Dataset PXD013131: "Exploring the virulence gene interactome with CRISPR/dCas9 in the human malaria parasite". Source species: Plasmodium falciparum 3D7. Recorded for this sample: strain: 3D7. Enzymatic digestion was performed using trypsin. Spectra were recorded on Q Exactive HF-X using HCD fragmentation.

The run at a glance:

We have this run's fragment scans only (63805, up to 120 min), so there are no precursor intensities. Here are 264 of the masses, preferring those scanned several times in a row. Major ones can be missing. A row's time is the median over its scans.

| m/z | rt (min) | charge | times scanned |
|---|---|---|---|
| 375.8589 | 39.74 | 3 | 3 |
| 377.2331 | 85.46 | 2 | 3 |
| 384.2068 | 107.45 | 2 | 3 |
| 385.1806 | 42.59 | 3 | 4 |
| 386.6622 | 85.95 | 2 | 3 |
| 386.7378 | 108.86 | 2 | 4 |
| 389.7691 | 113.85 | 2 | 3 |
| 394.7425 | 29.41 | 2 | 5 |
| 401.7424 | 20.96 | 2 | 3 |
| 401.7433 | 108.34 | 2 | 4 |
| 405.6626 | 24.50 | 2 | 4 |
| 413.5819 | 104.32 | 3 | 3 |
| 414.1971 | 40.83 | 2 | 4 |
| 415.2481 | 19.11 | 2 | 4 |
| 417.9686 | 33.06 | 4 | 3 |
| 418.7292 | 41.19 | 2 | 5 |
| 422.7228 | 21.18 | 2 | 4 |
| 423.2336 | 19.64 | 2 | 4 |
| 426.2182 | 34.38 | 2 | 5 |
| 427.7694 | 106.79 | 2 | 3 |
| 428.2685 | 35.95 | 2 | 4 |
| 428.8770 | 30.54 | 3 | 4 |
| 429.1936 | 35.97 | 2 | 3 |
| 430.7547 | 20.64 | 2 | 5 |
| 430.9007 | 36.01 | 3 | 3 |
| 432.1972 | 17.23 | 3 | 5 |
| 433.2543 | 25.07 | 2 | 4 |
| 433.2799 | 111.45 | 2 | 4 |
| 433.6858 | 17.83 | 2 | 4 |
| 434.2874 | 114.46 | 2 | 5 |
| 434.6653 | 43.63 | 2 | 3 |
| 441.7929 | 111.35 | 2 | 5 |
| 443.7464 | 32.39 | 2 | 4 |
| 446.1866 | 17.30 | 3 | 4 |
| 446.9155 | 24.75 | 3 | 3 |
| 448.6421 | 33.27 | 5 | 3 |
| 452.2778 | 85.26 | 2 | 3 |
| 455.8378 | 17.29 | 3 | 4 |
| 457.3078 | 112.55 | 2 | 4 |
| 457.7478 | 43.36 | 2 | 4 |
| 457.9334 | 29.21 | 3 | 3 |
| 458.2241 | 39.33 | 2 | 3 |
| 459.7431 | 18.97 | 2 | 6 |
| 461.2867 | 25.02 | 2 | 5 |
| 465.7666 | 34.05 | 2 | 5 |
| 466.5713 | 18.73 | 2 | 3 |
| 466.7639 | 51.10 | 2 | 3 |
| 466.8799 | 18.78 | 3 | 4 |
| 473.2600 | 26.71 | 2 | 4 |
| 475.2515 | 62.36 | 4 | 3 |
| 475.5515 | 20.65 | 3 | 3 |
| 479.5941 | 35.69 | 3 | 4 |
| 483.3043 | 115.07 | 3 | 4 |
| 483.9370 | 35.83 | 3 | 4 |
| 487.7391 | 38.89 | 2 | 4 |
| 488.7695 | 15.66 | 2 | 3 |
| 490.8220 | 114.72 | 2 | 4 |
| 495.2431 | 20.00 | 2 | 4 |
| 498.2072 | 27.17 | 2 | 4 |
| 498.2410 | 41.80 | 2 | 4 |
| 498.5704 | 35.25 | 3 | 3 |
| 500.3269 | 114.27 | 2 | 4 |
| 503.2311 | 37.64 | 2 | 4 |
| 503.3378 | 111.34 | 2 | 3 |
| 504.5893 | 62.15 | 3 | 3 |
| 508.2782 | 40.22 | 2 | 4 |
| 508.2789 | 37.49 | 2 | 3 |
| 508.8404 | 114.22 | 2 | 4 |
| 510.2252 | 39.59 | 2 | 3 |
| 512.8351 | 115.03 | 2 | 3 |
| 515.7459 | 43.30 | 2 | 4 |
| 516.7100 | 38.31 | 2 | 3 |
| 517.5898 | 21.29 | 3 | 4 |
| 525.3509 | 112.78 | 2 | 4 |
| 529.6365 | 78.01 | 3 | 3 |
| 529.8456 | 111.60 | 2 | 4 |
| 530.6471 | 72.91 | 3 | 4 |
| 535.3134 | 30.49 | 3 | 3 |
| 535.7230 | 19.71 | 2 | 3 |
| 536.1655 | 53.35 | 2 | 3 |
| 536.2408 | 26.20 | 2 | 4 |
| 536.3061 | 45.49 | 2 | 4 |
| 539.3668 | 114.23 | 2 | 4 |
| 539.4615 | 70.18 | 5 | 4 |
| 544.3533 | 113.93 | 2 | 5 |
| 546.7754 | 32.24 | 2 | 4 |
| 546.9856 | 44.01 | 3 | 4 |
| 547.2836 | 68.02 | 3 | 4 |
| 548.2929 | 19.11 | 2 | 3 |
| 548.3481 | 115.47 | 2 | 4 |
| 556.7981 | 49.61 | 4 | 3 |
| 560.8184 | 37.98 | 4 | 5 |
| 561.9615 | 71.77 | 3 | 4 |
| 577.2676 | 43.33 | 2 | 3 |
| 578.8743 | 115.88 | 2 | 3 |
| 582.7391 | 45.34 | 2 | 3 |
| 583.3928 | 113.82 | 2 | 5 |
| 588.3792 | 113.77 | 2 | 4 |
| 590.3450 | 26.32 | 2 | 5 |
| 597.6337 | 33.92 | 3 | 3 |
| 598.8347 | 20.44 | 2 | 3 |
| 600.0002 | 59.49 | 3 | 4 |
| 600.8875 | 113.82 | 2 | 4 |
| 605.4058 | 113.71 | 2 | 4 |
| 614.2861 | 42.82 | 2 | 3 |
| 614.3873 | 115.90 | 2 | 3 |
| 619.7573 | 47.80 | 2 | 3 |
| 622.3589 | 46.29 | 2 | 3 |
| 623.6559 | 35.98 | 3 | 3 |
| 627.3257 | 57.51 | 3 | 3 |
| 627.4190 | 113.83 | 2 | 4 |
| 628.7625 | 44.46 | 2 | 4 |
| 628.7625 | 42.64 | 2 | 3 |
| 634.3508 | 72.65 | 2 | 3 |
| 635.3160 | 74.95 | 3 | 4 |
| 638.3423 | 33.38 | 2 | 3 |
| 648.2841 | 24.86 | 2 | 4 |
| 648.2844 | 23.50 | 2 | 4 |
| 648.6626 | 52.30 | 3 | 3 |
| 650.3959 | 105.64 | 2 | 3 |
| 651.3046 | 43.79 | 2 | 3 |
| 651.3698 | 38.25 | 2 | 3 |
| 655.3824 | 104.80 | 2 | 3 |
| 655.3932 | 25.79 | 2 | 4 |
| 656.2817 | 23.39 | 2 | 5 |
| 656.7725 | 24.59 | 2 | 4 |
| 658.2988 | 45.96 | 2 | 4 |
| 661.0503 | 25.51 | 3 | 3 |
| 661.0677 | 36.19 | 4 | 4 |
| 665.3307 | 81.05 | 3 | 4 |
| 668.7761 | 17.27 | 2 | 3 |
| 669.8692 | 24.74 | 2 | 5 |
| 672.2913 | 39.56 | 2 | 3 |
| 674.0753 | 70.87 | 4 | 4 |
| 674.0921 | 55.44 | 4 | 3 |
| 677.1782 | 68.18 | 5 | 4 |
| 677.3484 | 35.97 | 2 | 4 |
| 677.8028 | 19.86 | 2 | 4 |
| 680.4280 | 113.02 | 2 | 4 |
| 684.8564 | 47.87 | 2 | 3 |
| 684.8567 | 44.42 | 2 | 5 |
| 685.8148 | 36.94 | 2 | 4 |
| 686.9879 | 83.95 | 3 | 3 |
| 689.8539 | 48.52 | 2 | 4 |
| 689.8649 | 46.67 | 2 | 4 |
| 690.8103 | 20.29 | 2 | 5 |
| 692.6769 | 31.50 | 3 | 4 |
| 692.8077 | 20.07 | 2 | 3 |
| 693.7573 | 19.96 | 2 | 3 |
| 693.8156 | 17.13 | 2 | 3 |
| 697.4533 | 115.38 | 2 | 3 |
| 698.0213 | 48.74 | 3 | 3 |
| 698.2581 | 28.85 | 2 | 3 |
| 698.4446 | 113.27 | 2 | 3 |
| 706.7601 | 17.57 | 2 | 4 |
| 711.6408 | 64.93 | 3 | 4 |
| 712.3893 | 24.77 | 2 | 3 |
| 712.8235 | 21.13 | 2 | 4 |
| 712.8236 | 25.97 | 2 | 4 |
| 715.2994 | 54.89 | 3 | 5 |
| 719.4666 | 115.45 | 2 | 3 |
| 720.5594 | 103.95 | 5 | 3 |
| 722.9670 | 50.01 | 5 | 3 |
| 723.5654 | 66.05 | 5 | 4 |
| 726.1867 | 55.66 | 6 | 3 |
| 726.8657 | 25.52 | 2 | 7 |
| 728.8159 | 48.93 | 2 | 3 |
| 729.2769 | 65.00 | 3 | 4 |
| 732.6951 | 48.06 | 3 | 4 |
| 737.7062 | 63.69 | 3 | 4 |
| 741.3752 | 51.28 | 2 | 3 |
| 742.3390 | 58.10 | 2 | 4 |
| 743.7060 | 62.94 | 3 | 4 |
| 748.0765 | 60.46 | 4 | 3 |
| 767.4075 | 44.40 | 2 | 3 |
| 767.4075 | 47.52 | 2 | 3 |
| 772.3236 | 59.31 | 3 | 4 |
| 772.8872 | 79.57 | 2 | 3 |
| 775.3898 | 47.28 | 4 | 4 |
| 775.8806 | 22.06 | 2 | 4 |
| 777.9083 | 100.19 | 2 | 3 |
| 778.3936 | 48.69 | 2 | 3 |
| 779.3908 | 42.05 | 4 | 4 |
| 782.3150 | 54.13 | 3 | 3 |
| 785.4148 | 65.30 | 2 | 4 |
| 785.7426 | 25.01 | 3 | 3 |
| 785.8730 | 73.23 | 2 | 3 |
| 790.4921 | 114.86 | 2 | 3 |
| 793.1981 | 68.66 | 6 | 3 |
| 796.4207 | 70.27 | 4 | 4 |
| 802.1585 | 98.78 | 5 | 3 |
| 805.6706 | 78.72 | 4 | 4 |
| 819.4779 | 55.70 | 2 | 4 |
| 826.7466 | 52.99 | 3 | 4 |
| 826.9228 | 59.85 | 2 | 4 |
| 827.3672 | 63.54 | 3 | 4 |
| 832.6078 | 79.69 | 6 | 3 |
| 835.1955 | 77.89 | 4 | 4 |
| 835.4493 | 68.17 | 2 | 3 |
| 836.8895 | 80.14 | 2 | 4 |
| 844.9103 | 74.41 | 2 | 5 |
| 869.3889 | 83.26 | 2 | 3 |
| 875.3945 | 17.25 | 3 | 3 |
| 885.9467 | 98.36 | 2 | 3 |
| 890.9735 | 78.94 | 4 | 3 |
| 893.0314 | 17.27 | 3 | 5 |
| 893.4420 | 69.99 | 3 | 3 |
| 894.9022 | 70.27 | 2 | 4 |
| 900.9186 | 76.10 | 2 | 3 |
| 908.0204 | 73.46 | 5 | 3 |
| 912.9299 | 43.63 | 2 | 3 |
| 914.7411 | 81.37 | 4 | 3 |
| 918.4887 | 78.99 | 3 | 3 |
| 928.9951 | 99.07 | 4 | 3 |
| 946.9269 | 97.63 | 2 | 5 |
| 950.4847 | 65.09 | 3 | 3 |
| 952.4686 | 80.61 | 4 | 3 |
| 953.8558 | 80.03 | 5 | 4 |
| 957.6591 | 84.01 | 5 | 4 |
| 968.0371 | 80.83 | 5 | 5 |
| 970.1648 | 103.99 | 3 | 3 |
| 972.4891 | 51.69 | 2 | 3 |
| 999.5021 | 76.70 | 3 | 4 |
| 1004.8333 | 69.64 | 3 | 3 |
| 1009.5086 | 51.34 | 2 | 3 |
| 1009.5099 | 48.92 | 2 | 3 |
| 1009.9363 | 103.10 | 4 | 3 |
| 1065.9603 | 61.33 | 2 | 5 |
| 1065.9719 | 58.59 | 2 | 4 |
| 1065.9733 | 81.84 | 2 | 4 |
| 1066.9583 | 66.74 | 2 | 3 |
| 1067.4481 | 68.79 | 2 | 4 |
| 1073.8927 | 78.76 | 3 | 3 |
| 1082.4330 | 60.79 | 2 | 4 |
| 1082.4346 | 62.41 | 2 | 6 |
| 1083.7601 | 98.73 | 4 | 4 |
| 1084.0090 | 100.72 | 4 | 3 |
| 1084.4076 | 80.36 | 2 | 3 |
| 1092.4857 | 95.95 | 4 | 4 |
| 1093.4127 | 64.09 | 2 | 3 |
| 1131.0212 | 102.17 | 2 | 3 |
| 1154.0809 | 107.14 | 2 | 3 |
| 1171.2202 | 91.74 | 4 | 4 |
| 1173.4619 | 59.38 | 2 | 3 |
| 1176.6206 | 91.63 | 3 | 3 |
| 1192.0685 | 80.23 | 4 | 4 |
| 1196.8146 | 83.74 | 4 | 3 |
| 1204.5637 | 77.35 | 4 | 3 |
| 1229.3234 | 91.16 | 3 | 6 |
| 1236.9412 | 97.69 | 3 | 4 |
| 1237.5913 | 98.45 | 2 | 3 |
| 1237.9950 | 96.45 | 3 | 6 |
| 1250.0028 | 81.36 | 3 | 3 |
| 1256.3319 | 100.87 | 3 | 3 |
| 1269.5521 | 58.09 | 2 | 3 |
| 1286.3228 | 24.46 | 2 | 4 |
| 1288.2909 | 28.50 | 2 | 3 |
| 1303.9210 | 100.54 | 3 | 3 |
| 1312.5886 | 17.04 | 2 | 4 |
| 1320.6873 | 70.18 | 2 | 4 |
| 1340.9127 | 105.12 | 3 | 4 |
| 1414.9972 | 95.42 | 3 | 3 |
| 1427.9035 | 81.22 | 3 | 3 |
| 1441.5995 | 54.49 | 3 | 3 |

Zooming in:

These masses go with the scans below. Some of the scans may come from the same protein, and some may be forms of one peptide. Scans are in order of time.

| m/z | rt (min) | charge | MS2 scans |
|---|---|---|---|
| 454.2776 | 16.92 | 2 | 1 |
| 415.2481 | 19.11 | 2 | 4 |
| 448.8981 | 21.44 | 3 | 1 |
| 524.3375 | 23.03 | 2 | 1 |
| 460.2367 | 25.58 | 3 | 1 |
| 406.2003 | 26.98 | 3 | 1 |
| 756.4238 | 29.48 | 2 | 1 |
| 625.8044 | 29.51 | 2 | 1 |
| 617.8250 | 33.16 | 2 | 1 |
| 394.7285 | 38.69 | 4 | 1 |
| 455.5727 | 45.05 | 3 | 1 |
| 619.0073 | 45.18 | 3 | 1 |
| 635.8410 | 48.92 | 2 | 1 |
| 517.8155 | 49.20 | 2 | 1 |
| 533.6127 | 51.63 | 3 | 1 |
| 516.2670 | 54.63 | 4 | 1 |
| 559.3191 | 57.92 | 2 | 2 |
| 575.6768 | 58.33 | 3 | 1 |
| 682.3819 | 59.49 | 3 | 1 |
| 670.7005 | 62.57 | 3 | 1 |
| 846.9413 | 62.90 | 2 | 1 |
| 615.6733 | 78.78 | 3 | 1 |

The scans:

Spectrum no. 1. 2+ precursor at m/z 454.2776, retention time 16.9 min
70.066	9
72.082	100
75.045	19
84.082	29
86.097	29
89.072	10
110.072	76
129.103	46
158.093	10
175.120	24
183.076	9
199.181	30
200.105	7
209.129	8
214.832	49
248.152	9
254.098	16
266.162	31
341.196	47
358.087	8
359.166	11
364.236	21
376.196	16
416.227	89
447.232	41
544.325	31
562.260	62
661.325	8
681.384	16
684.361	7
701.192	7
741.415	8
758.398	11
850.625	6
Sequence: LIHKPSGR
ID confidence: probable
Annotated peaks:
70.066	9	Imm-P
72.082	100	?
75.045	19	?
84.082	29	Imm-K-NH3
86.097	29	Imm-L/I
89.072	10	?
110.072	76	Imm-H
129.103	46	?
158.093	10	y1-NH3
175.120	24	y1
183.076	9	?
199.181	30	a2
200.105	7	y4-NH3++
209.129	8	?
214.832	49	?
248.152	9	?
254.098	16	?
266.162	31	int. HK
341.196	47	y6++
358.087	8	?
359.166	11	?
364.236	21	b3
376.196	16	?
416.227	89	y4
447.232	41	?
544.325	31	y5
562.260	62	?
661.325	8	?
681.384	16	y6
684.361	7	?
701.192	7	?
741.415	8	?
758.398	11	?
850.625	6	?

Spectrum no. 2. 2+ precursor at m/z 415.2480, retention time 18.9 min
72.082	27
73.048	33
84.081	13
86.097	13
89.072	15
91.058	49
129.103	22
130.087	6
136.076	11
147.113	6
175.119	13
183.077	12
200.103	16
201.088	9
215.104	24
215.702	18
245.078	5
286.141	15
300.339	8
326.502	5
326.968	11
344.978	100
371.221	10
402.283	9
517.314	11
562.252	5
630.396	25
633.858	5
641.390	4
Sequence: AQLDKVR
ID confidence: likely
Annotated peaks:
72.082	27	Imm-V
73.048	33	?
84.081	13	Imm-K-NH3
86.097	13	Imm-L/I
89.072	15	?
91.058	49	?
129.103	22	?
130.087	6	?
136.076	11	?
147.113	6	?
175.119	13	y1
183.077	12	b2-NH3
200.103	16	b2
201.088	9	?
215.104	24	?
215.702	18	?
245.078	5	?
286.141	15	?
300.339	8	?
326.502	5	?
326.968	11	?
344.978	100	?
371.221	10	y6-NH3++
402.283	9	y3
517.314	11	y4
562.252	5	?
630.396	25	y5
633.858	5	?
641.390	4	?

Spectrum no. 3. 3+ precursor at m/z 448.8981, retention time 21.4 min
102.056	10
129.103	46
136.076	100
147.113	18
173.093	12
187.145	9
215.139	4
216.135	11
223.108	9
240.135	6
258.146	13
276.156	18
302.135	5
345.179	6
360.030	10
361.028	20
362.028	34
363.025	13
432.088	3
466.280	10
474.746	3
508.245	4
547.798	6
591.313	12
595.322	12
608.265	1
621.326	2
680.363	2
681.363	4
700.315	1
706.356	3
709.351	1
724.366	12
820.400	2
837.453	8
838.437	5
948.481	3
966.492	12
Sequence: YSKEIEEYRK
ID confidence: confident
Annotated peaks:
102.056	10	Imm-E
129.103	46	y1-H2O
136.076	100	Imm-Y
147.113	18	y1
173.093	12	?
187.145	9	?
215.139	4	?
216.135	11	int. SK
223.108	9	a2
240.135	6	int. KE-H2O
258.146	13	int. KE
276.156	18	?
302.135	5	?
345.179	6	int. SKE
360.030	10	?
361.028	20	?
362.028	34	?
363.025	13	?
432.088	3	?
466.280	10	y3
474.746	3	y7-H2O++
508.245	4	b4
547.798	6	y8++
591.313	12	y9++
595.322	12	y4
608.265	1	?
621.326	2	b5
680.363	2	?
681.363	4	?
700.315	1	?
706.356	3	y5-H2O
709.351	1	?
724.366	12	y5
820.400	2	?
837.453	8	y6
838.437	5	?
948.481	3	y7-H2O
966.492	12	y7

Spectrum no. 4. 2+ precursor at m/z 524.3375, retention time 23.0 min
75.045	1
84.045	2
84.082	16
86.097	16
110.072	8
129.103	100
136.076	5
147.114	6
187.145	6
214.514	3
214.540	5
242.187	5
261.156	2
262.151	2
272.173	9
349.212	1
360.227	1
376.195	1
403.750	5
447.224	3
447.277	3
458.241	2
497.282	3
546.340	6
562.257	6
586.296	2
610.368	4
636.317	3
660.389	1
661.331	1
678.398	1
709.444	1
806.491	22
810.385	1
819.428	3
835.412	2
Sequence: IKPVLHVNK
ID confidence: confident
Annotated peaks:
75.045	1	?
84.045	2	?
84.082	16	Imm-K-NH3
86.097	16	Imm-L/I
110.072	8	Imm-H
129.103	100	y1-H2O
136.076	5	?
147.114	6	y1
187.145	6	?
214.514	3	?
214.540	5	?
242.187	5	b2
261.156	2	y2
262.151	2	?
272.173	9	?
349.212	1	?
360.227	1	y3
376.195	1	?
403.750	5	y7++
447.224	3	?
447.277	3	?
458.241	2	?
497.282	3	y4
546.340	6	int. PVLHV
562.257	6	?
586.296	2	?
610.368	4	y5
636.317	3	?
660.389	1	int. PVLHVN
661.331	1	?
678.398	1	?
709.444	1	y6
806.491	22	y7
810.385	1	?
819.428	3	?
835.412	2	?

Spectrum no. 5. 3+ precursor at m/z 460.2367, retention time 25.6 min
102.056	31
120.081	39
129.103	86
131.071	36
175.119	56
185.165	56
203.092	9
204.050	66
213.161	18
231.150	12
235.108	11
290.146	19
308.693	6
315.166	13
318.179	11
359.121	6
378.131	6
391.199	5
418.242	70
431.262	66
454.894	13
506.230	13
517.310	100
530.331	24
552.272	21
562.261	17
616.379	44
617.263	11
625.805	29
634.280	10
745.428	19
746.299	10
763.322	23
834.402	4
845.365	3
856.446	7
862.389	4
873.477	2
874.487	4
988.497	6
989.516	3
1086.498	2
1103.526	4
Sequence: KFDDQEVVKDR
ID confidence: confident
Annotated peaks:
102.056	31	Imm-E
120.081	39	Imm-F
129.103	86	?
131.071	36	?
175.119	56	y1
185.165	56	?
203.092	9	?
204.050	66	?
213.161	18	?
231.150	12	?
235.108	11	?
290.146	19	y2
308.693	6	y5++
315.166	13	?
318.179	11	?
359.121	6	int. DDQ
378.131	6	int. FDD
391.199	5	b3
418.242	70	y3
431.262	66	?
454.894	13	?
506.230	13	b4
517.310	100	y4
530.331	24	?
552.272	21	y9++
562.261	17	?
616.379	44	y5
617.263	11	b5-NH3
625.805	29	y10++
634.280	10	b5
745.428	19	y6
746.299	10	b6-NH3
763.322	23	b6
834.402	4	a7
845.365	3	b7-NH3
856.446	7	y7-NH3
862.389	4	b7
873.477	2	y7
874.487	4	?
988.497	6	y8
989.516	3	?
1086.498	2	y9-NH3
1103.526	4	y9

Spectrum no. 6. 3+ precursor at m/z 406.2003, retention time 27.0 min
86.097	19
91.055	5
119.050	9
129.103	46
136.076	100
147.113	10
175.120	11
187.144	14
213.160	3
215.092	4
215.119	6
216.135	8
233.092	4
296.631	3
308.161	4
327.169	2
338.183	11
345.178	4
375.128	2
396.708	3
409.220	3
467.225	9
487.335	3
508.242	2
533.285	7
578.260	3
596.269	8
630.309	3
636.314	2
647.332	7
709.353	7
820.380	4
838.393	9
Against scan 3, the neutral mass is about 128.09 Da lighter. Recurring here: that scan's b4. Shifted by that mass: that scan's y3 to 338.183 (y2 here), y4 to 467.225 (y3 here), y5 to 596.269 (y4 here), y6 to 709.353 (y5 here), y7 to 838.393 (y6 here).
Sequence: YSKEIEEYR
ID confidence: confident
Annotated peaks:
86.097	19	Imm-L/I
91.055	5	?
119.050	9	?
129.103	46	?
136.076	100	Imm-Y
147.113	10	?
175.120	11	y1
187.144	14	?
213.160	3	?
215.092	4	?
215.119	6	?
216.135	8	int. SK
233.092	4	b2-H2O
296.631	3	?
308.161	4	?
327.169	2	int. SKE-H2O
338.183	11	y2
345.178	4	int. SKE
375.128	2	?
396.708	3	?
409.220	3	?
467.225	9	y3
487.335	3	?
508.242	2	b4
533.285	7	?
578.260	3	y4-H2O
596.269	8	y4
630.309	3	?
636.314	2	?
647.332	7	?
709.353	7	y5
820.380	4	y6-H2O
838.393	9	y6

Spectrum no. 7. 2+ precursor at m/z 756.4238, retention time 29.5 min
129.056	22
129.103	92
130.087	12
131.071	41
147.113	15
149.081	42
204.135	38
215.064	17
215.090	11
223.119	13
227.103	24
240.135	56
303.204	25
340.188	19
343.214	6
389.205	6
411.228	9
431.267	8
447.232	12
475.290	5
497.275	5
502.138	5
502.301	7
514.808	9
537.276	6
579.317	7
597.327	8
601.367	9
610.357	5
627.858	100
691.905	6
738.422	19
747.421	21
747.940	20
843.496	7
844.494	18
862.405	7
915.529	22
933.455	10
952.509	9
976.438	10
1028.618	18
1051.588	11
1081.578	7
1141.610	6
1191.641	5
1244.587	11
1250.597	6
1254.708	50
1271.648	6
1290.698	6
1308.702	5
Sequence: EKPELAKDVAQVGK
ID confidence: confident
Annotated peaks:
129.056	22	?
129.103	92	y1-H2O
130.087	12	y1-NH3
131.071	41	?
147.113	15	y1
149.081	42	?
204.135	38	y2
215.064	17	?
215.090	11	?
223.119	13	?
227.103	24	int. PE
240.135	56	b2-H2O
303.204	25	y3
340.188	19	int. PEL
343.214	6	?
389.205	6	?
411.228	9	int. PELA
431.267	8	y4
447.232	12	?
475.290	5	?
497.275	5	b9-NH3++
502.138	5	?
502.301	7	y5
514.808	9	y10++
537.276	6	?
579.317	7	b5-H2O
597.327	8	b5
601.367	9	y6
610.357	5	?
627.858	100	y12++
691.905	6	y13++
738.422	19	?
747.421	21	parent-H2O++
747.940	20	?
843.496	7	?
844.494	18	y8
862.405	7	?
915.529	22	y9
933.455	10	?
952.509	9	?
976.438	10	?
1028.618	18	y10
1051.588	11	?
1081.578	7	?
1141.610	6	?
1191.641	5	b11-H2O
1244.587	11	?
1250.597	6	?
1254.708	50	y12
1271.648	6	?
1290.698	6	b12-H2O
1308.702	5	?

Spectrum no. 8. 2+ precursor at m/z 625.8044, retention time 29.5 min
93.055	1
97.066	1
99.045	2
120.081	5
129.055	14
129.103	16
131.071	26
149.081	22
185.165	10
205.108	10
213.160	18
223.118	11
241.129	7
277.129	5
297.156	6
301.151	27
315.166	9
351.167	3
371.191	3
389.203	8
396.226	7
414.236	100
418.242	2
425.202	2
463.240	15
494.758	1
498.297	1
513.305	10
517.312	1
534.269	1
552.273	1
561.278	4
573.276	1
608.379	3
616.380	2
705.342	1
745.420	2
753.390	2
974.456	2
Against scan 5, this peptide measures about 128.09 Da lighter. The peaks in common include that scan's y3, y4, y5, y6 and y9++.
Sequence: FDDQEVVKDR
ID confidence: probable
Annotated peaks:
93.055	1	?
97.066	1	?
99.045	2	?
120.081	5	Imm-F
129.055	14	?
129.103	16	?
131.071	26	?
149.081	22	?
185.165	10	?
205.108	10	?
213.160	18	?
223.118	11	?
241.129	7	?
277.129	5	?
297.156	6	?
301.151	27	?
315.166	9	?
351.167	3	?
371.191	3	?
389.203	8	?
396.226	7	?
414.236	100	?
418.242	2	y3
425.202	2	?
463.240	15	?
494.758	1	y8++
498.297	1	?
513.305	10	?
517.312	1	y4
534.269	1	?
552.273	1	y9++
561.278	4	?
573.276	1	?
608.379	3	?
616.380	2	y5
705.342	1	?
745.420	2	y6
753.390	2	?
974.456	2	?

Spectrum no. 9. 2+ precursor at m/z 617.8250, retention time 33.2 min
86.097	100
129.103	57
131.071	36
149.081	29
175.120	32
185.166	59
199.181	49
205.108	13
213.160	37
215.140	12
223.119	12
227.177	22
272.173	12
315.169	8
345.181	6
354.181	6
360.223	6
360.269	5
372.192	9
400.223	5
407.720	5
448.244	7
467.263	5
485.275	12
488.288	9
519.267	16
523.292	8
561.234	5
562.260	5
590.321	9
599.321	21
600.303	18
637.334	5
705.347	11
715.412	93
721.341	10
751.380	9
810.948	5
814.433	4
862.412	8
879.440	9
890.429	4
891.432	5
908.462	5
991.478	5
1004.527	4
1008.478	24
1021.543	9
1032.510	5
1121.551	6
Sequence: ILEQNNYNVK
ID confidence: confident
Annotated peaks:
86.097	100	Imm-L/I
129.103	57	y1-H2O
131.071	36	?
149.081	29	?
175.120	32	?
185.166	59	?
199.181	49	a2
205.108	13	?
213.160	37	?
215.140	12	?
223.119	12	?
227.177	22	b2
272.173	12	?
315.169	8	?
345.181	6	?
354.181	6	?
360.223	6	y3
360.269	5	?
372.192	9	?
400.223	5	?
407.720	5	?
448.244	7	?
467.263	5	?
485.275	12	?
488.288	9	?
519.267	16	?
523.292	8	y4
561.234	5	?
562.260	5	?
590.321	9	?
599.321	21	?
600.303	18	?
637.334	5	y5
705.347	11	?
715.412	93	?
721.341	10	?
751.380	9	y6
810.948	5	?
814.433	4	?
862.412	8	y7-NH3
879.440	9	y7
890.429	4	?
891.432	5	?
908.462	5	?
991.478	5	?
1004.527	4	?
1008.478	24	y8
1021.543	9	?
1032.510	5	?
1121.551	6	y9

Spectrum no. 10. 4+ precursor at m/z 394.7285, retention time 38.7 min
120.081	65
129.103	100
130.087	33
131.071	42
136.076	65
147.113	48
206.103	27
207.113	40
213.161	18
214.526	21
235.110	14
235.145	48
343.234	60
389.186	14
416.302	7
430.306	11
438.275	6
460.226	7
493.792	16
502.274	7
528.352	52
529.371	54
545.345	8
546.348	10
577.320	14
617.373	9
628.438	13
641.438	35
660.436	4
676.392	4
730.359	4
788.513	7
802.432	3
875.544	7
Sequence: MKEIAQSFLGKPVK
ID confidence: confident
Annotated peaks:
120.081	65	Imm-F
129.103	100	y1-H2O
130.087	33	y1-NH3
131.071	42	?
136.076	65	?
147.113	48	y1
206.103	27	?
207.113	40	int. SF-CO
213.161	18	?
214.526	21	?
235.110	14	int. SF
235.145	48	?
343.234	60	y3
389.186	14	b3
416.302	7	?
430.306	11	?
438.275	6	y8++
460.226	7	?
493.792	16	y9-NH3++
502.274	7	b4
528.352	52	y5
529.371	54	?
545.345	8	?
546.348	10	?
577.320	14	?
617.373	9	?
628.438	13	?
641.438	35	y6
660.436	4	?
676.392	4	?
730.359	4	?
788.513	7	y7
802.432	3	?
875.544	7	y8

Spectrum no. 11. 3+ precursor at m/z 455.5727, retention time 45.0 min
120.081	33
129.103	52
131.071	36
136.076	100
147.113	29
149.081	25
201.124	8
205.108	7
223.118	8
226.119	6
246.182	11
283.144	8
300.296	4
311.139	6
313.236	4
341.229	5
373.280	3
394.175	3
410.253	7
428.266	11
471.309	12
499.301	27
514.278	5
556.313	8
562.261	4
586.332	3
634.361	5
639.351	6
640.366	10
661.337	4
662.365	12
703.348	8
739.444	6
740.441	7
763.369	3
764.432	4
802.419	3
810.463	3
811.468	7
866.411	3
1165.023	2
Sequence: RALSAYM[Oxidation]FYVK
ID confidence: confident
Annotated peaks:
120.081	33	Imm-F
129.103	52	y1-H2O
131.071	36	?
136.076	100	Imm-Y
147.113	29	y1
149.081	25	?
201.124	8	int. LS
205.108	7	?
223.118	8	?
226.119	6	?
246.182	11	y2
283.144	8	int. FY-CO
300.296	4	?
311.139	6	int. FY
313.236	4	a3
341.229	5	b3
373.280	3	?
394.175	3	?
410.253	7	b4-H2O
428.266	11	b4
471.309	12	?
499.301	27	b5
514.278	5	?
556.313	8	y4
562.261	4	?
586.332	3	?
634.361	5	?
639.351	6	y5-CH4SO
640.366	10	?
661.337	4	?
662.365	12	b6
703.348	8	y5
739.444	6	?
740.441	7	?
763.369	3	?
764.432	4	?
802.419	3	y6-CH4SO
810.463	3	?
811.468	7	?
866.411	3	y6
1165.023	2	?

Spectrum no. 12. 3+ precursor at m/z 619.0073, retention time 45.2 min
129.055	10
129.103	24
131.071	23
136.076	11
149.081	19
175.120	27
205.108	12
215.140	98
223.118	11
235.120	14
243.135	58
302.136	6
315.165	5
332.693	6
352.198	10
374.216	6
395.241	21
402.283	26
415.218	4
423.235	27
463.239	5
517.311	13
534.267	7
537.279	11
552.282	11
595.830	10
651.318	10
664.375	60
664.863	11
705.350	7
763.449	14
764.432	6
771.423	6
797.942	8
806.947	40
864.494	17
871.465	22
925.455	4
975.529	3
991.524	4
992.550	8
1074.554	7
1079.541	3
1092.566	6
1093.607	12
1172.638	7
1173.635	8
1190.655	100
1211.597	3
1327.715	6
Sequence: LEATLHPTQTVFDVKR
ID confidence: confident
Annotated peaks:
129.055	10	?
129.103	24	?
131.071	23	?
136.076	11	?
149.081	19	?
175.120	27	y1
205.108	12	?
215.140	98	a2
223.118	11	?
235.120	14	int. HP
243.135	58	b2
302.136	6	int. EAT
315.165	5	?
332.693	6	y5++
352.198	10	int. TLH
374.216	6	?
395.241	21	?
402.283	26	y3
415.218	4	b4
423.235	27	b8-H2O++
463.239	5	?
517.311	13	y4
534.267	7	?
537.279	11	?
552.282	11	?
595.830	10	y10++
651.318	10	?
664.375	60	y5
664.863	11	?
705.350	7	?
763.449	14	y6
764.432	6	?
771.423	6	y13++
797.942	8	y14-H2O++
806.947	40	y14++
864.494	17	y7
871.465	22	y15++
925.455	4	?
975.529	3	y8-NH3
991.524	4	b9
992.550	8	y8
1074.554	7	b10-H2O
1079.541	3	?
1092.566	6	b10
1093.607	12	y9
1172.638	7	y10-H2O
1173.635	8	b11-H2O
1190.655	100	y10
1211.597	3	?
1327.715	6	y11

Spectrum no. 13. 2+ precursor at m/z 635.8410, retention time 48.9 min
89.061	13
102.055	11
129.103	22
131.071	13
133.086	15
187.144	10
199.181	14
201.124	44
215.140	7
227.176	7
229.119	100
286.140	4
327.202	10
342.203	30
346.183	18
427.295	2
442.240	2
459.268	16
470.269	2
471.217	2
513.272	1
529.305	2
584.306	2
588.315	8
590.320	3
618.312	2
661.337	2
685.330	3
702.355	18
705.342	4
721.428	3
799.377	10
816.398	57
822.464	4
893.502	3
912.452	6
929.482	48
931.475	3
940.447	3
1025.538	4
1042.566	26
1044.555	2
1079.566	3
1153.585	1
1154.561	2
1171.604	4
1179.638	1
Sequence: VEILNNELGNR
ID confidence: confident
Annotated peaks:
89.061	13	?
102.055	11	Imm-E
129.103	22	?
131.071	13	?
133.086	15	?
187.144	10	?
199.181	14	int. IL-CO
201.124	44	a2
215.140	7	?
227.176	7	int. IL
229.119	100	b2
286.140	4	?
327.202	10	?
342.203	30	b3
346.183	18	y3
427.295	2	?
442.240	2	y4-NH3
459.268	16	y4
470.269	2	?
471.217	2	int. LNNE
513.272	1	y9-NH3++
529.305	2	?
584.306	2	?
588.315	8	y5
590.320	3	?
618.312	2	?
661.337	2	?
685.330	3	y6-NH3
702.355	18	y6
705.342	4	?
721.428	3	?
799.377	10	y7-NH3
816.398	57	y7
822.464	4	?
893.502	3	?
912.452	6	y8-NH3
929.482	48	y8
931.475	3	?
940.447	3	?
1025.538	4	y9-NH3
1042.566	26	y9
1044.555	2	?
1079.566	3	?
1153.585	1	?
1154.561	2	?
1171.604	4	y10
1179.638	1	?

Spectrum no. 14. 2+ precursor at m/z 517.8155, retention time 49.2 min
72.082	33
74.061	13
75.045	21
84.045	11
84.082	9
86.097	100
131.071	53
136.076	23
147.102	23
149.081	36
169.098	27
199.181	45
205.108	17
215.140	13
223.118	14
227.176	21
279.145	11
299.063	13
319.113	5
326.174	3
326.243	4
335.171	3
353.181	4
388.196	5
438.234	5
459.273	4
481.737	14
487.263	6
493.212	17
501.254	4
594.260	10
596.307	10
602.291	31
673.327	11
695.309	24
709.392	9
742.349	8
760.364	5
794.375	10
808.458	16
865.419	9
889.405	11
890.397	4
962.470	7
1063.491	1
Sequence: LIVISAYQK
ID confidence: probable
Annotated peaks:
72.082	33	Imm-V
74.061	13	?
75.045	21	?
84.045	11	Imm-Q-NH3
84.082	9	Imm-K-NH3
86.097	100	Imm-L/I
131.071	53	?
136.076	23	Imm-Y
147.102	23	?
149.081	36	?
169.098	27	?
199.181	45	a2
205.108	17	?
215.140	13	?
223.118	14	?
227.176	21	b2
279.145	11	?
299.063	13	?
319.113	5	?
326.174	3	?
326.243	4	b3
335.171	3	?
353.181	4	?
388.196	5	?
438.234	5	y3
459.273	4	?
481.737	14	?
487.263	6	?
493.212	17	?
501.254	4	?
594.260	10	?
596.307	10	y5
602.291	31	?
673.327	11	?
695.309	24	?
709.392	9	y6
742.349	8	?
760.364	5	?
794.375	10	?
808.458	16	y7
865.419	9	?
889.405	11	?
890.397	4	?
962.470	7	?
1063.491	1	?

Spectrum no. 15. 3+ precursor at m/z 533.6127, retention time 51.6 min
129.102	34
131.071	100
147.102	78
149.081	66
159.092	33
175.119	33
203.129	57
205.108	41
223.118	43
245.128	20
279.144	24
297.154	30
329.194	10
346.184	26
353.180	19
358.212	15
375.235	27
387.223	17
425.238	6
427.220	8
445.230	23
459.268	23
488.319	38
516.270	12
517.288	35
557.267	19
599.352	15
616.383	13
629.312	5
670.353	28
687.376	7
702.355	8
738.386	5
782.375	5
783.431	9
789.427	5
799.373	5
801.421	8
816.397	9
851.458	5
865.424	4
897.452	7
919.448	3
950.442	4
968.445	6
Compared with scan 13, the neutral mass is about 328.15 Da heavier. Shared peaks include scan 13's y3, y4, y6 and y7. Shifted by that mass: scan 13's b2 to 557.267 (b5 here), b3 to 670.353 (b6 here).
Sequence: N[Deamidated]GRVEILNNELGNR
ID confidence: probable
Annotated peaks:
129.102	34	?
131.071	100	?
147.102	78	?
149.081	66	?
159.092	33	?
175.119	33	y1
203.129	57	?
205.108	41	?
223.118	43	?
245.128	20	?
279.144	24	?
297.154	30	?
329.194	10	?
346.184	26	y3
353.180	19	?
358.212	15	?
375.235	27	?
387.223	17	?
425.238	6	?
427.220	8	?
445.230	23	?
459.268	23	y4
488.319	38	?
516.270	12	?
517.288	35	?
557.267	19	b5
599.352	15	?
616.383	13	?
629.312	5	?
670.353	28	b6
687.376	7	?
702.355	8	y6
738.386	5	?
782.375	5	?
783.431	9	b7
789.427	5	?
799.373	5	y7-NH3
801.421	8	?
816.397	9	y7
851.458	5	?
865.424	4	?
897.452	7	?
919.448	3	?
950.442	4	?
968.445	6	?

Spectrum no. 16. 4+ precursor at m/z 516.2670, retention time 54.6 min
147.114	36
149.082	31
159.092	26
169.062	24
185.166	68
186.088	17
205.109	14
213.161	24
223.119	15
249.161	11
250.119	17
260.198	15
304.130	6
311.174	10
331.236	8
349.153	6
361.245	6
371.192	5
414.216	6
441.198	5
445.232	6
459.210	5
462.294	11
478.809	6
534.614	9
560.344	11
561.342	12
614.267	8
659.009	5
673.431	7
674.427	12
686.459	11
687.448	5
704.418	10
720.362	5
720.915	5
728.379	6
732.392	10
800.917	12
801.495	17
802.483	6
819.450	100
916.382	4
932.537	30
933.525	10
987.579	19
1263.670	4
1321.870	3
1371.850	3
Sequence: ANYLHSNFQWDKNLALK
ID confidence: confident
Annotated peaks:
147.114	36	y1
149.082	31	?
159.092	26	Imm-W
169.062	24	b2-NH3
185.166	68	?
186.088	17	b2
205.109	14	?
213.161	24	?
223.119	15	?
249.161	11	?
250.119	17	?
260.198	15	y2
304.130	6	?
311.174	10	?
331.236	8	y3
349.153	6	b3
361.245	6	?
371.192	5	?
414.216	6	int. YLH
441.198	5	?
445.232	6	?
459.210	5	?
462.294	11	?
478.809	6	?
534.614	9	?
560.344	11	?
561.342	12	?
614.267	8	?
659.009	5	?
673.431	7	?
674.427	12	?
686.459	11	y6
687.448	5	?
704.418	10	?
720.362	5	?
720.915	5	?
728.379	6	?
732.392	10	y12++
800.917	12	y13++
801.495	17	y7
802.483	6	?
819.450	100	?
916.382	4	?
932.537	30	?
933.525	10	?
987.579	19	y8
1263.670	4	?
1321.870	3	?
1371.850	3	?
Probably mixed in: VLDELTLTK, charge 2, m/z 516.30; its peaks: b2 213.161, y3 361.245, y4 462.294, y6 704.418, y7 819.450, y8 932.537

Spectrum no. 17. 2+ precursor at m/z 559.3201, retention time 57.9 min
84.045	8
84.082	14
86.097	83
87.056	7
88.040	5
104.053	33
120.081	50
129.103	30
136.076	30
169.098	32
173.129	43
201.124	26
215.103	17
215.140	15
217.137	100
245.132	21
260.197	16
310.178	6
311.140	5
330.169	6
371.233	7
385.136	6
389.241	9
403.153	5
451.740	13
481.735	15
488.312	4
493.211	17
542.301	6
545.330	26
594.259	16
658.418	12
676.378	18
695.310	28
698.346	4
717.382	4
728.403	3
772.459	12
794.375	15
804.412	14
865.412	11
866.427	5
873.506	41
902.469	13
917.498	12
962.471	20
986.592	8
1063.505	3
Sequence: MLTNIGVELK
ID confidence: confident
Annotated peaks:
84.045	8	Imm-E-H2O
84.082	14	Imm-K-NH3
86.097	83	Imm-L/I
87.056	7	Imm-N
88.040	5	?
104.053	33	Imm-M
120.081	50	?
129.103	30	y1-H2O
136.076	30	?
169.098	32	?
173.129	43	?
201.124	26	?
215.103	17	?
215.140	15	int. LT
217.137	100	a2
245.132	21	b2
260.197	16	y2
310.178	6	?
311.140	5	?
330.169	6	?
371.233	7	y3-H2O
385.136	6	?
389.241	9	y3
403.153	5	?
451.740	13	?
481.735	15	?
488.312	4	y4
493.211	17	?
542.301	6	?
545.330	26	y5
594.259	16	?
658.418	12	y6
676.378	18	?
695.310	28	?
698.346	4	?
717.382	4	?
728.403	3	?
772.459	12	y7
794.375	15	?
804.412	14	?
865.412	11	?
866.427	5	?
873.506	41	y8
902.469	13	?
917.498	12	?
962.471	20	?
986.592	8	y9
1063.505	3	?

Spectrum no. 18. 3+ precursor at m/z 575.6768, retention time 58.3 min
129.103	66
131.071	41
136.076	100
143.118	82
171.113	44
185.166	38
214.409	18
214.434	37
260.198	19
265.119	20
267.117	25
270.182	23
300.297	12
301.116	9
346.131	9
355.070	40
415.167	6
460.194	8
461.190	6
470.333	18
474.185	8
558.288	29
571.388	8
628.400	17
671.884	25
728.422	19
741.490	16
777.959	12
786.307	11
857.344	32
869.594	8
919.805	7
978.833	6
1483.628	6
Sequence: GIVISEEQKLGTPLLK
ID confidence: confident
Annotated peaks:
129.103	66	y1-H2O
131.071	41	?
136.076	100	?
143.118	82	a2
171.113	44	b2
185.166	38	?
214.409	18	?
214.434	37	?
260.198	19	y2
265.119	20	?
267.117	25	?
270.182	23	b3
300.297	12	?
301.116	9	?
346.131	9	?
355.070	40	?
415.167	6	?
460.194	8	?
461.190	6	?
470.333	18	y4
474.185	8	int. SEEQ
558.288	29	?
571.388	8	y5
628.400	17	y6
671.884	25	y12++
728.422	19	y13++
741.490	16	y7
777.959	12	y14++
786.307	11	?
857.344	32	?
869.594	8	y8
919.805	7	?
978.833	6	?
1483.628	6	?

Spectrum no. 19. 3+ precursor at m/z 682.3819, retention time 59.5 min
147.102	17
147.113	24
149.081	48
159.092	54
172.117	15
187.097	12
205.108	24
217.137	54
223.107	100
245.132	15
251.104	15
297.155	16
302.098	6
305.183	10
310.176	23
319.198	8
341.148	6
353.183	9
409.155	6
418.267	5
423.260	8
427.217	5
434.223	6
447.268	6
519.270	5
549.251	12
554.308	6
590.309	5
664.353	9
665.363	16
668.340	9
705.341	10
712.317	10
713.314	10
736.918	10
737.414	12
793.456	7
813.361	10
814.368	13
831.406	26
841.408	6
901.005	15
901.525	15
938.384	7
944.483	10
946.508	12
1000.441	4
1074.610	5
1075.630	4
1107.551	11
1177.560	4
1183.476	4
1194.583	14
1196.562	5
Sequence: MLTNIGVELKGDDKLLTGK
ID confidence: probable
Annotated peaks:
147.102	17	?
147.113	24	y1
149.081	48	?
159.092	54	?
172.117	15	?
187.097	12	?
205.108	24	?
217.137	54	a2
223.107	100	?
245.132	15	b2
251.104	15	?
297.155	16	?
302.098	6	?
305.183	10	y3
310.176	23	?
319.198	8	?
341.148	6	?
353.183	9	?
409.155	6	?
418.267	5	y4
423.260	8	?
427.217	5	?
434.223	6	?
447.268	6	?
519.270	5	?
549.251	12	?
554.308	6	?
590.309	5	?
664.353	9	?
665.363	16	?
668.340	9	?
705.341	10	?
712.317	10	?
713.314	10	?
736.918	10	y14++
737.414	12	y14++ M+1
793.456	7	y15++
813.361	10	?
814.368	13	?
831.406	26	?
841.408	6	b8-NH3
901.005	15	y17++
901.525	15	?
938.384	7	?
944.483	10	?
946.508	12	y9
1000.441	4	?
1074.610	5	y10
1075.630	4	?
1107.551	11	?
1177.560	4	?
1183.476	4	?
1194.583	14	?
1196.562	5	?

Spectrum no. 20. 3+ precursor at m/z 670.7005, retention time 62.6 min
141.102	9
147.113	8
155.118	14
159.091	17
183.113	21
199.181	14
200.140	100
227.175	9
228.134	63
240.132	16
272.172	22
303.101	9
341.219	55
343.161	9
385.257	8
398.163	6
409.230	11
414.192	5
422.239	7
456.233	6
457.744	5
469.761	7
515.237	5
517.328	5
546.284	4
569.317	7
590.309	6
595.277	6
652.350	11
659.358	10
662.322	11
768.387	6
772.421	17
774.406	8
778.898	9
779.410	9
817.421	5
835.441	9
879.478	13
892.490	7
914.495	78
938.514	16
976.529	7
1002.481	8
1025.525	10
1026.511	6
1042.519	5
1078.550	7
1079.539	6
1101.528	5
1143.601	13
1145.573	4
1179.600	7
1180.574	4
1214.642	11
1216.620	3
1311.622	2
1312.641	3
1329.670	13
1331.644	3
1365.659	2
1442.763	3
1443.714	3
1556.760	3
Sequence: NLLINLDATQPANDLEKK
ID confidence: confident
Annotated peaks:
141.102	9	?
147.113	8	y1
155.118	14	?
159.091	17	?
183.113	21	?
199.181	14	int. LL-CO
200.140	100	a2
227.175	9	int. LL
228.134	63	b2
240.132	16	?
272.172	22	?
303.101	9	?
341.219	55	b3
343.161	9	int. NLD
385.257	8	?
398.163	6	?
409.230	11	y7++
414.192	5	?
422.239	7	?
456.233	6	?
457.744	5	y8++
469.761	7	?
515.237	5	?
517.328	5	y4
546.284	4	?
569.317	7	?
590.309	6	?
595.277	6	?
652.350	11	?
659.358	10	?
662.322	11	?
768.387	6	?
772.421	17	?
774.406	8	?
778.898	9	y14++
779.410	9	?
817.421	5	?
835.441	9	y15++
879.478	13	?
892.490	7	?
914.495	78	y8
938.514	16	?
976.529	7	?
1002.481	8	?
1025.525	10	y9-NH3
1026.511	6	?
1042.519	5	?
1078.550	7	?
1079.539	6	?
1101.528	5	?
1143.601	13	y10
1145.573	4	?
1179.600	7	?
1180.574	4	?
1214.642	11	y11
1216.620	3	?
1311.622	2	?
1312.641	3	y12-NH3
1329.670	13	y12
1331.644	3	?
1365.659	2	?
1442.763	3	y13
1443.714	3	?
1556.760	3	?

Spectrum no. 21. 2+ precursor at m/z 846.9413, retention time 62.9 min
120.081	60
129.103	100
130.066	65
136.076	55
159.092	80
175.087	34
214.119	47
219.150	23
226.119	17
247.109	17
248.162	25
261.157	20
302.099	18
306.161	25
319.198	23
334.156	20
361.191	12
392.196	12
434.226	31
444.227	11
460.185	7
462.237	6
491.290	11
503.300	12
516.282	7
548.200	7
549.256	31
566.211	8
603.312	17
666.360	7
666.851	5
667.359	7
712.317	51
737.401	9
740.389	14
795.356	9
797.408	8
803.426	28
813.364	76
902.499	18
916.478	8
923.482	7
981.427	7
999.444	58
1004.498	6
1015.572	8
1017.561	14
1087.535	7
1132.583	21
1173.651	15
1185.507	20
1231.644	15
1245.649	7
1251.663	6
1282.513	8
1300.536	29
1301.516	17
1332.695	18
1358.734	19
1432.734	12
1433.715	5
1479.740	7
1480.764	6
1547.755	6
Sequence: VNFTVDQVREIMNK
ID confidence: confident
Annotated peaks:
120.081	60	Imm-F
129.103	100	y1-H2O
130.066	65	?
136.076	55	?
159.092	80	?
175.087	34	?
214.119	47	b2
219.150	23	?
226.119	17	?
247.109	17	?
248.162	25	?
261.157	20	y2
302.099	18	?
306.161	25	?
319.198	23	?
334.156	20	?
361.191	12	b3
392.196	12	y3
434.226	31	?
444.227	11	b4-H2O
460.185	7	?
462.237	6	b4
491.290	11	?
503.300	12	?
516.282	7	?
548.200	7	?
549.256	31	?
566.211	8	?
603.312	17	?
666.360	7	?
666.851	5	y11++
667.359	7	y11++ M+1
712.317	51	?
737.401	9	?
740.389	14	y12++
795.356	9	?
797.408	8	y13++
803.426	28	?
813.364	76	?
902.499	18	?
916.478	8	?
923.482	7	?
981.427	7	?
999.444	58	?
1004.498	6	?
1015.572	8	?
1017.561	14	y8
1087.535	7	?
1132.583	21	y9
1173.651	15	?
1185.507	20	?
1231.644	15	y10
1245.649	7	?
1251.663	6	?
1282.513	8	?
1300.536	29	?
1301.516	17	?
1332.695	18	y11
1358.734	19	?
1432.734	12	b12
1433.715	5	?
1479.740	7	?
1480.764	6	?
1547.755	6	?
Probably mixed in: VFKQYANDNGVDGEWTYDDATK, charge 3, m/z 846.05; its peaks: y2 248.162, y3 319.198, y4 434.226, b4 503.300, y5 549.256, b5 666.360, y6 712.317, b6 737.401, y7 813.364, y8 999.444, y10 1185.507, y11 1300.536

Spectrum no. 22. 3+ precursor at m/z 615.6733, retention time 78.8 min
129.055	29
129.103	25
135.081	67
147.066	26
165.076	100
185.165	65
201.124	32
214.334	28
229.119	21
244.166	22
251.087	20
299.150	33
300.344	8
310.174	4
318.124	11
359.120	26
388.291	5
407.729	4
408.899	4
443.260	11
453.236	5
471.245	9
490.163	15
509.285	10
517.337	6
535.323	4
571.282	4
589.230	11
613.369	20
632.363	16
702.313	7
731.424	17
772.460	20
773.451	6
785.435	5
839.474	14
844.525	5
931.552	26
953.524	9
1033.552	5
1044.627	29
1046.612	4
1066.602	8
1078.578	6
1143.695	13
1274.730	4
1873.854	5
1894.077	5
Sequence: LVDDQMVLSLVDEKLK
ID confidence: confident
Annotated peaks:
129.055	29	?
129.103	25	y1-H2O
135.081	67	?
147.066	26	?
165.076	100	?
185.165	65	a2
201.124	32	?
214.334	28	?
229.119	21	?
244.166	22	?
251.087	20	?
299.150	33	?
300.344	8	?
310.174	4	b3-H2O
318.124	11	?
359.120	26	int. DDQ
388.291	5	y3
407.729	4	?
408.899	4	?
443.260	11	?
453.236	5	?
471.245	9	?
490.163	15	int. DDQM
509.285	10	?
517.337	6	y4
535.323	4	?
571.282	4	b5
589.230	11	?
613.369	20	?
632.363	16	y5
702.313	7	b6
731.424	17	y6
772.460	20	?
773.451	6	?
785.435	5	?
839.474	14	?
844.525	5	y7
931.552	26	y8
953.524	9	?
1033.552	5	?
1044.627	29	y9
1046.612	4	?
1066.602	8	?
1078.578	6	?
1143.695	13	y10
1274.730	4	y11
1873.854	5	?
1894.077	5	?

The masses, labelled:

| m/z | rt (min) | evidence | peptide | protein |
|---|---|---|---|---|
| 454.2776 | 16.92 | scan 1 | LIHKPSGR | AK1 |
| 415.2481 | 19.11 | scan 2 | AQLDKVR (uncertain) | High mobility group protein B2 (Q8IB14), if the peptide is right |
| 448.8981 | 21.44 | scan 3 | YSKEIEEYRK | High mobility group protein B2 (Q8IB14) |
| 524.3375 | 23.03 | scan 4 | IKPVLHVNK | Elongation factor 2 (Q8IKW5) |
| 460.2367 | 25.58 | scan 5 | KFDDQEVVKDR | Endoplasmic reticulum chaperone BIP (Q8I2X4) |
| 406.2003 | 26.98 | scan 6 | YSKEIEEYR | High mobility group protein B2 (Q8IB14) |
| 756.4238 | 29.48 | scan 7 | EKPELAKDVAQVGK | High mobility group protein B2 (Q8IB14) |
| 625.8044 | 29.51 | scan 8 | FDDQEVVKDR | Endoplasmic reticulum chaperone BIP (Q8I2X4) |
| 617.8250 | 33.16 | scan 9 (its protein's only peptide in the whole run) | ILEQNNYNVK | Cation transporting ATPase, putative (Q8IBH9) (rests on one peptide) |
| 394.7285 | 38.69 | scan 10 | MKEIAQSFLGKPVK | Endoplasmic reticulum chaperone BIP (Q8I2X4) |
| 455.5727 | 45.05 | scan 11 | RALSAYM[Oxidation]FYVK | High mobility group protein B2 (Q8IB14) |
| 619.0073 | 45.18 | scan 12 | LEATLHPTQTVFDVKR | Endoplasmic reticulum chaperone BIP (Q8I2X4) |
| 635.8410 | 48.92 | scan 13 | VEILNNELGNR | Endoplasmic reticulum chaperone BIP (Q8I2X4) |
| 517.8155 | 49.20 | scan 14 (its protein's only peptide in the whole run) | LIVISAYQK | Ribosome production factor 2 homolog (Q8IJC0) (rests on one peptide) |
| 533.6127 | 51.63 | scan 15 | N[Deamidated]GRVEILNNELGNR | Endoplasmic reticulum chaperone BIP (Q8I2X4) |
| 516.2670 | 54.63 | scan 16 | ANYLHSNFQWDKNLALK | Elongation factor 2 (Q8IKW5) |
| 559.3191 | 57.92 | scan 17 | MLTNIGVELK | Elongation factor 2 (Q8IKW5) |
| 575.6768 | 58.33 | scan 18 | GIVISEEQKLGTPLLK | Elongation factor 2 (Q8IKW5) |
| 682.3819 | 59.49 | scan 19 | MLTNIGVELKGDDKLLTGK | Elongation factor 2 (Q8IKW5) |
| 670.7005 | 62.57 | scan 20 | NLLINLDATQPANDLEKK | AK1 |
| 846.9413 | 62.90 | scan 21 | VNFTVDQVREIMNK | Elongation factor 2 (Q8IKW5) |
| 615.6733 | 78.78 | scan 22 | LVDDQMVLSLVDEKLK | AK1 |

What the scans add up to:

- Scans 1, 20 and 22: 3 peptides of Adenylate kinase 1 (AK1, Q8IJV6). These scans cover residues 86-101, 156-163 and 218-235 of its 242 residues.
- Scans 3, 6, 7 and 11: 4 peptides of High mobility group protein B2 (PF3D7_0817900, Q8IB14). These scans cover residues 26-36, 45-58 and 86-95 of its 99 residues. Scan 2 may belong here too.
- Scans 4, 16, 17, 18, 19 and 21: 6 peptides of Elongation factor 2 (PF3D7_1451100, Q8IKW5). These scans cover residues 2-15, 145-153, 289-307, 606-622 and 742-757 of its 832 residues.
- Scans 5, 8, 10, 12, 13 and 15: 6 peptides of Endoplasmic reticulum chaperone BIP (PF3D7_0917900, Q8I2X4). These scans cover residues 47-60, 81-96, 101-111 and 151-164 of its 652 residues.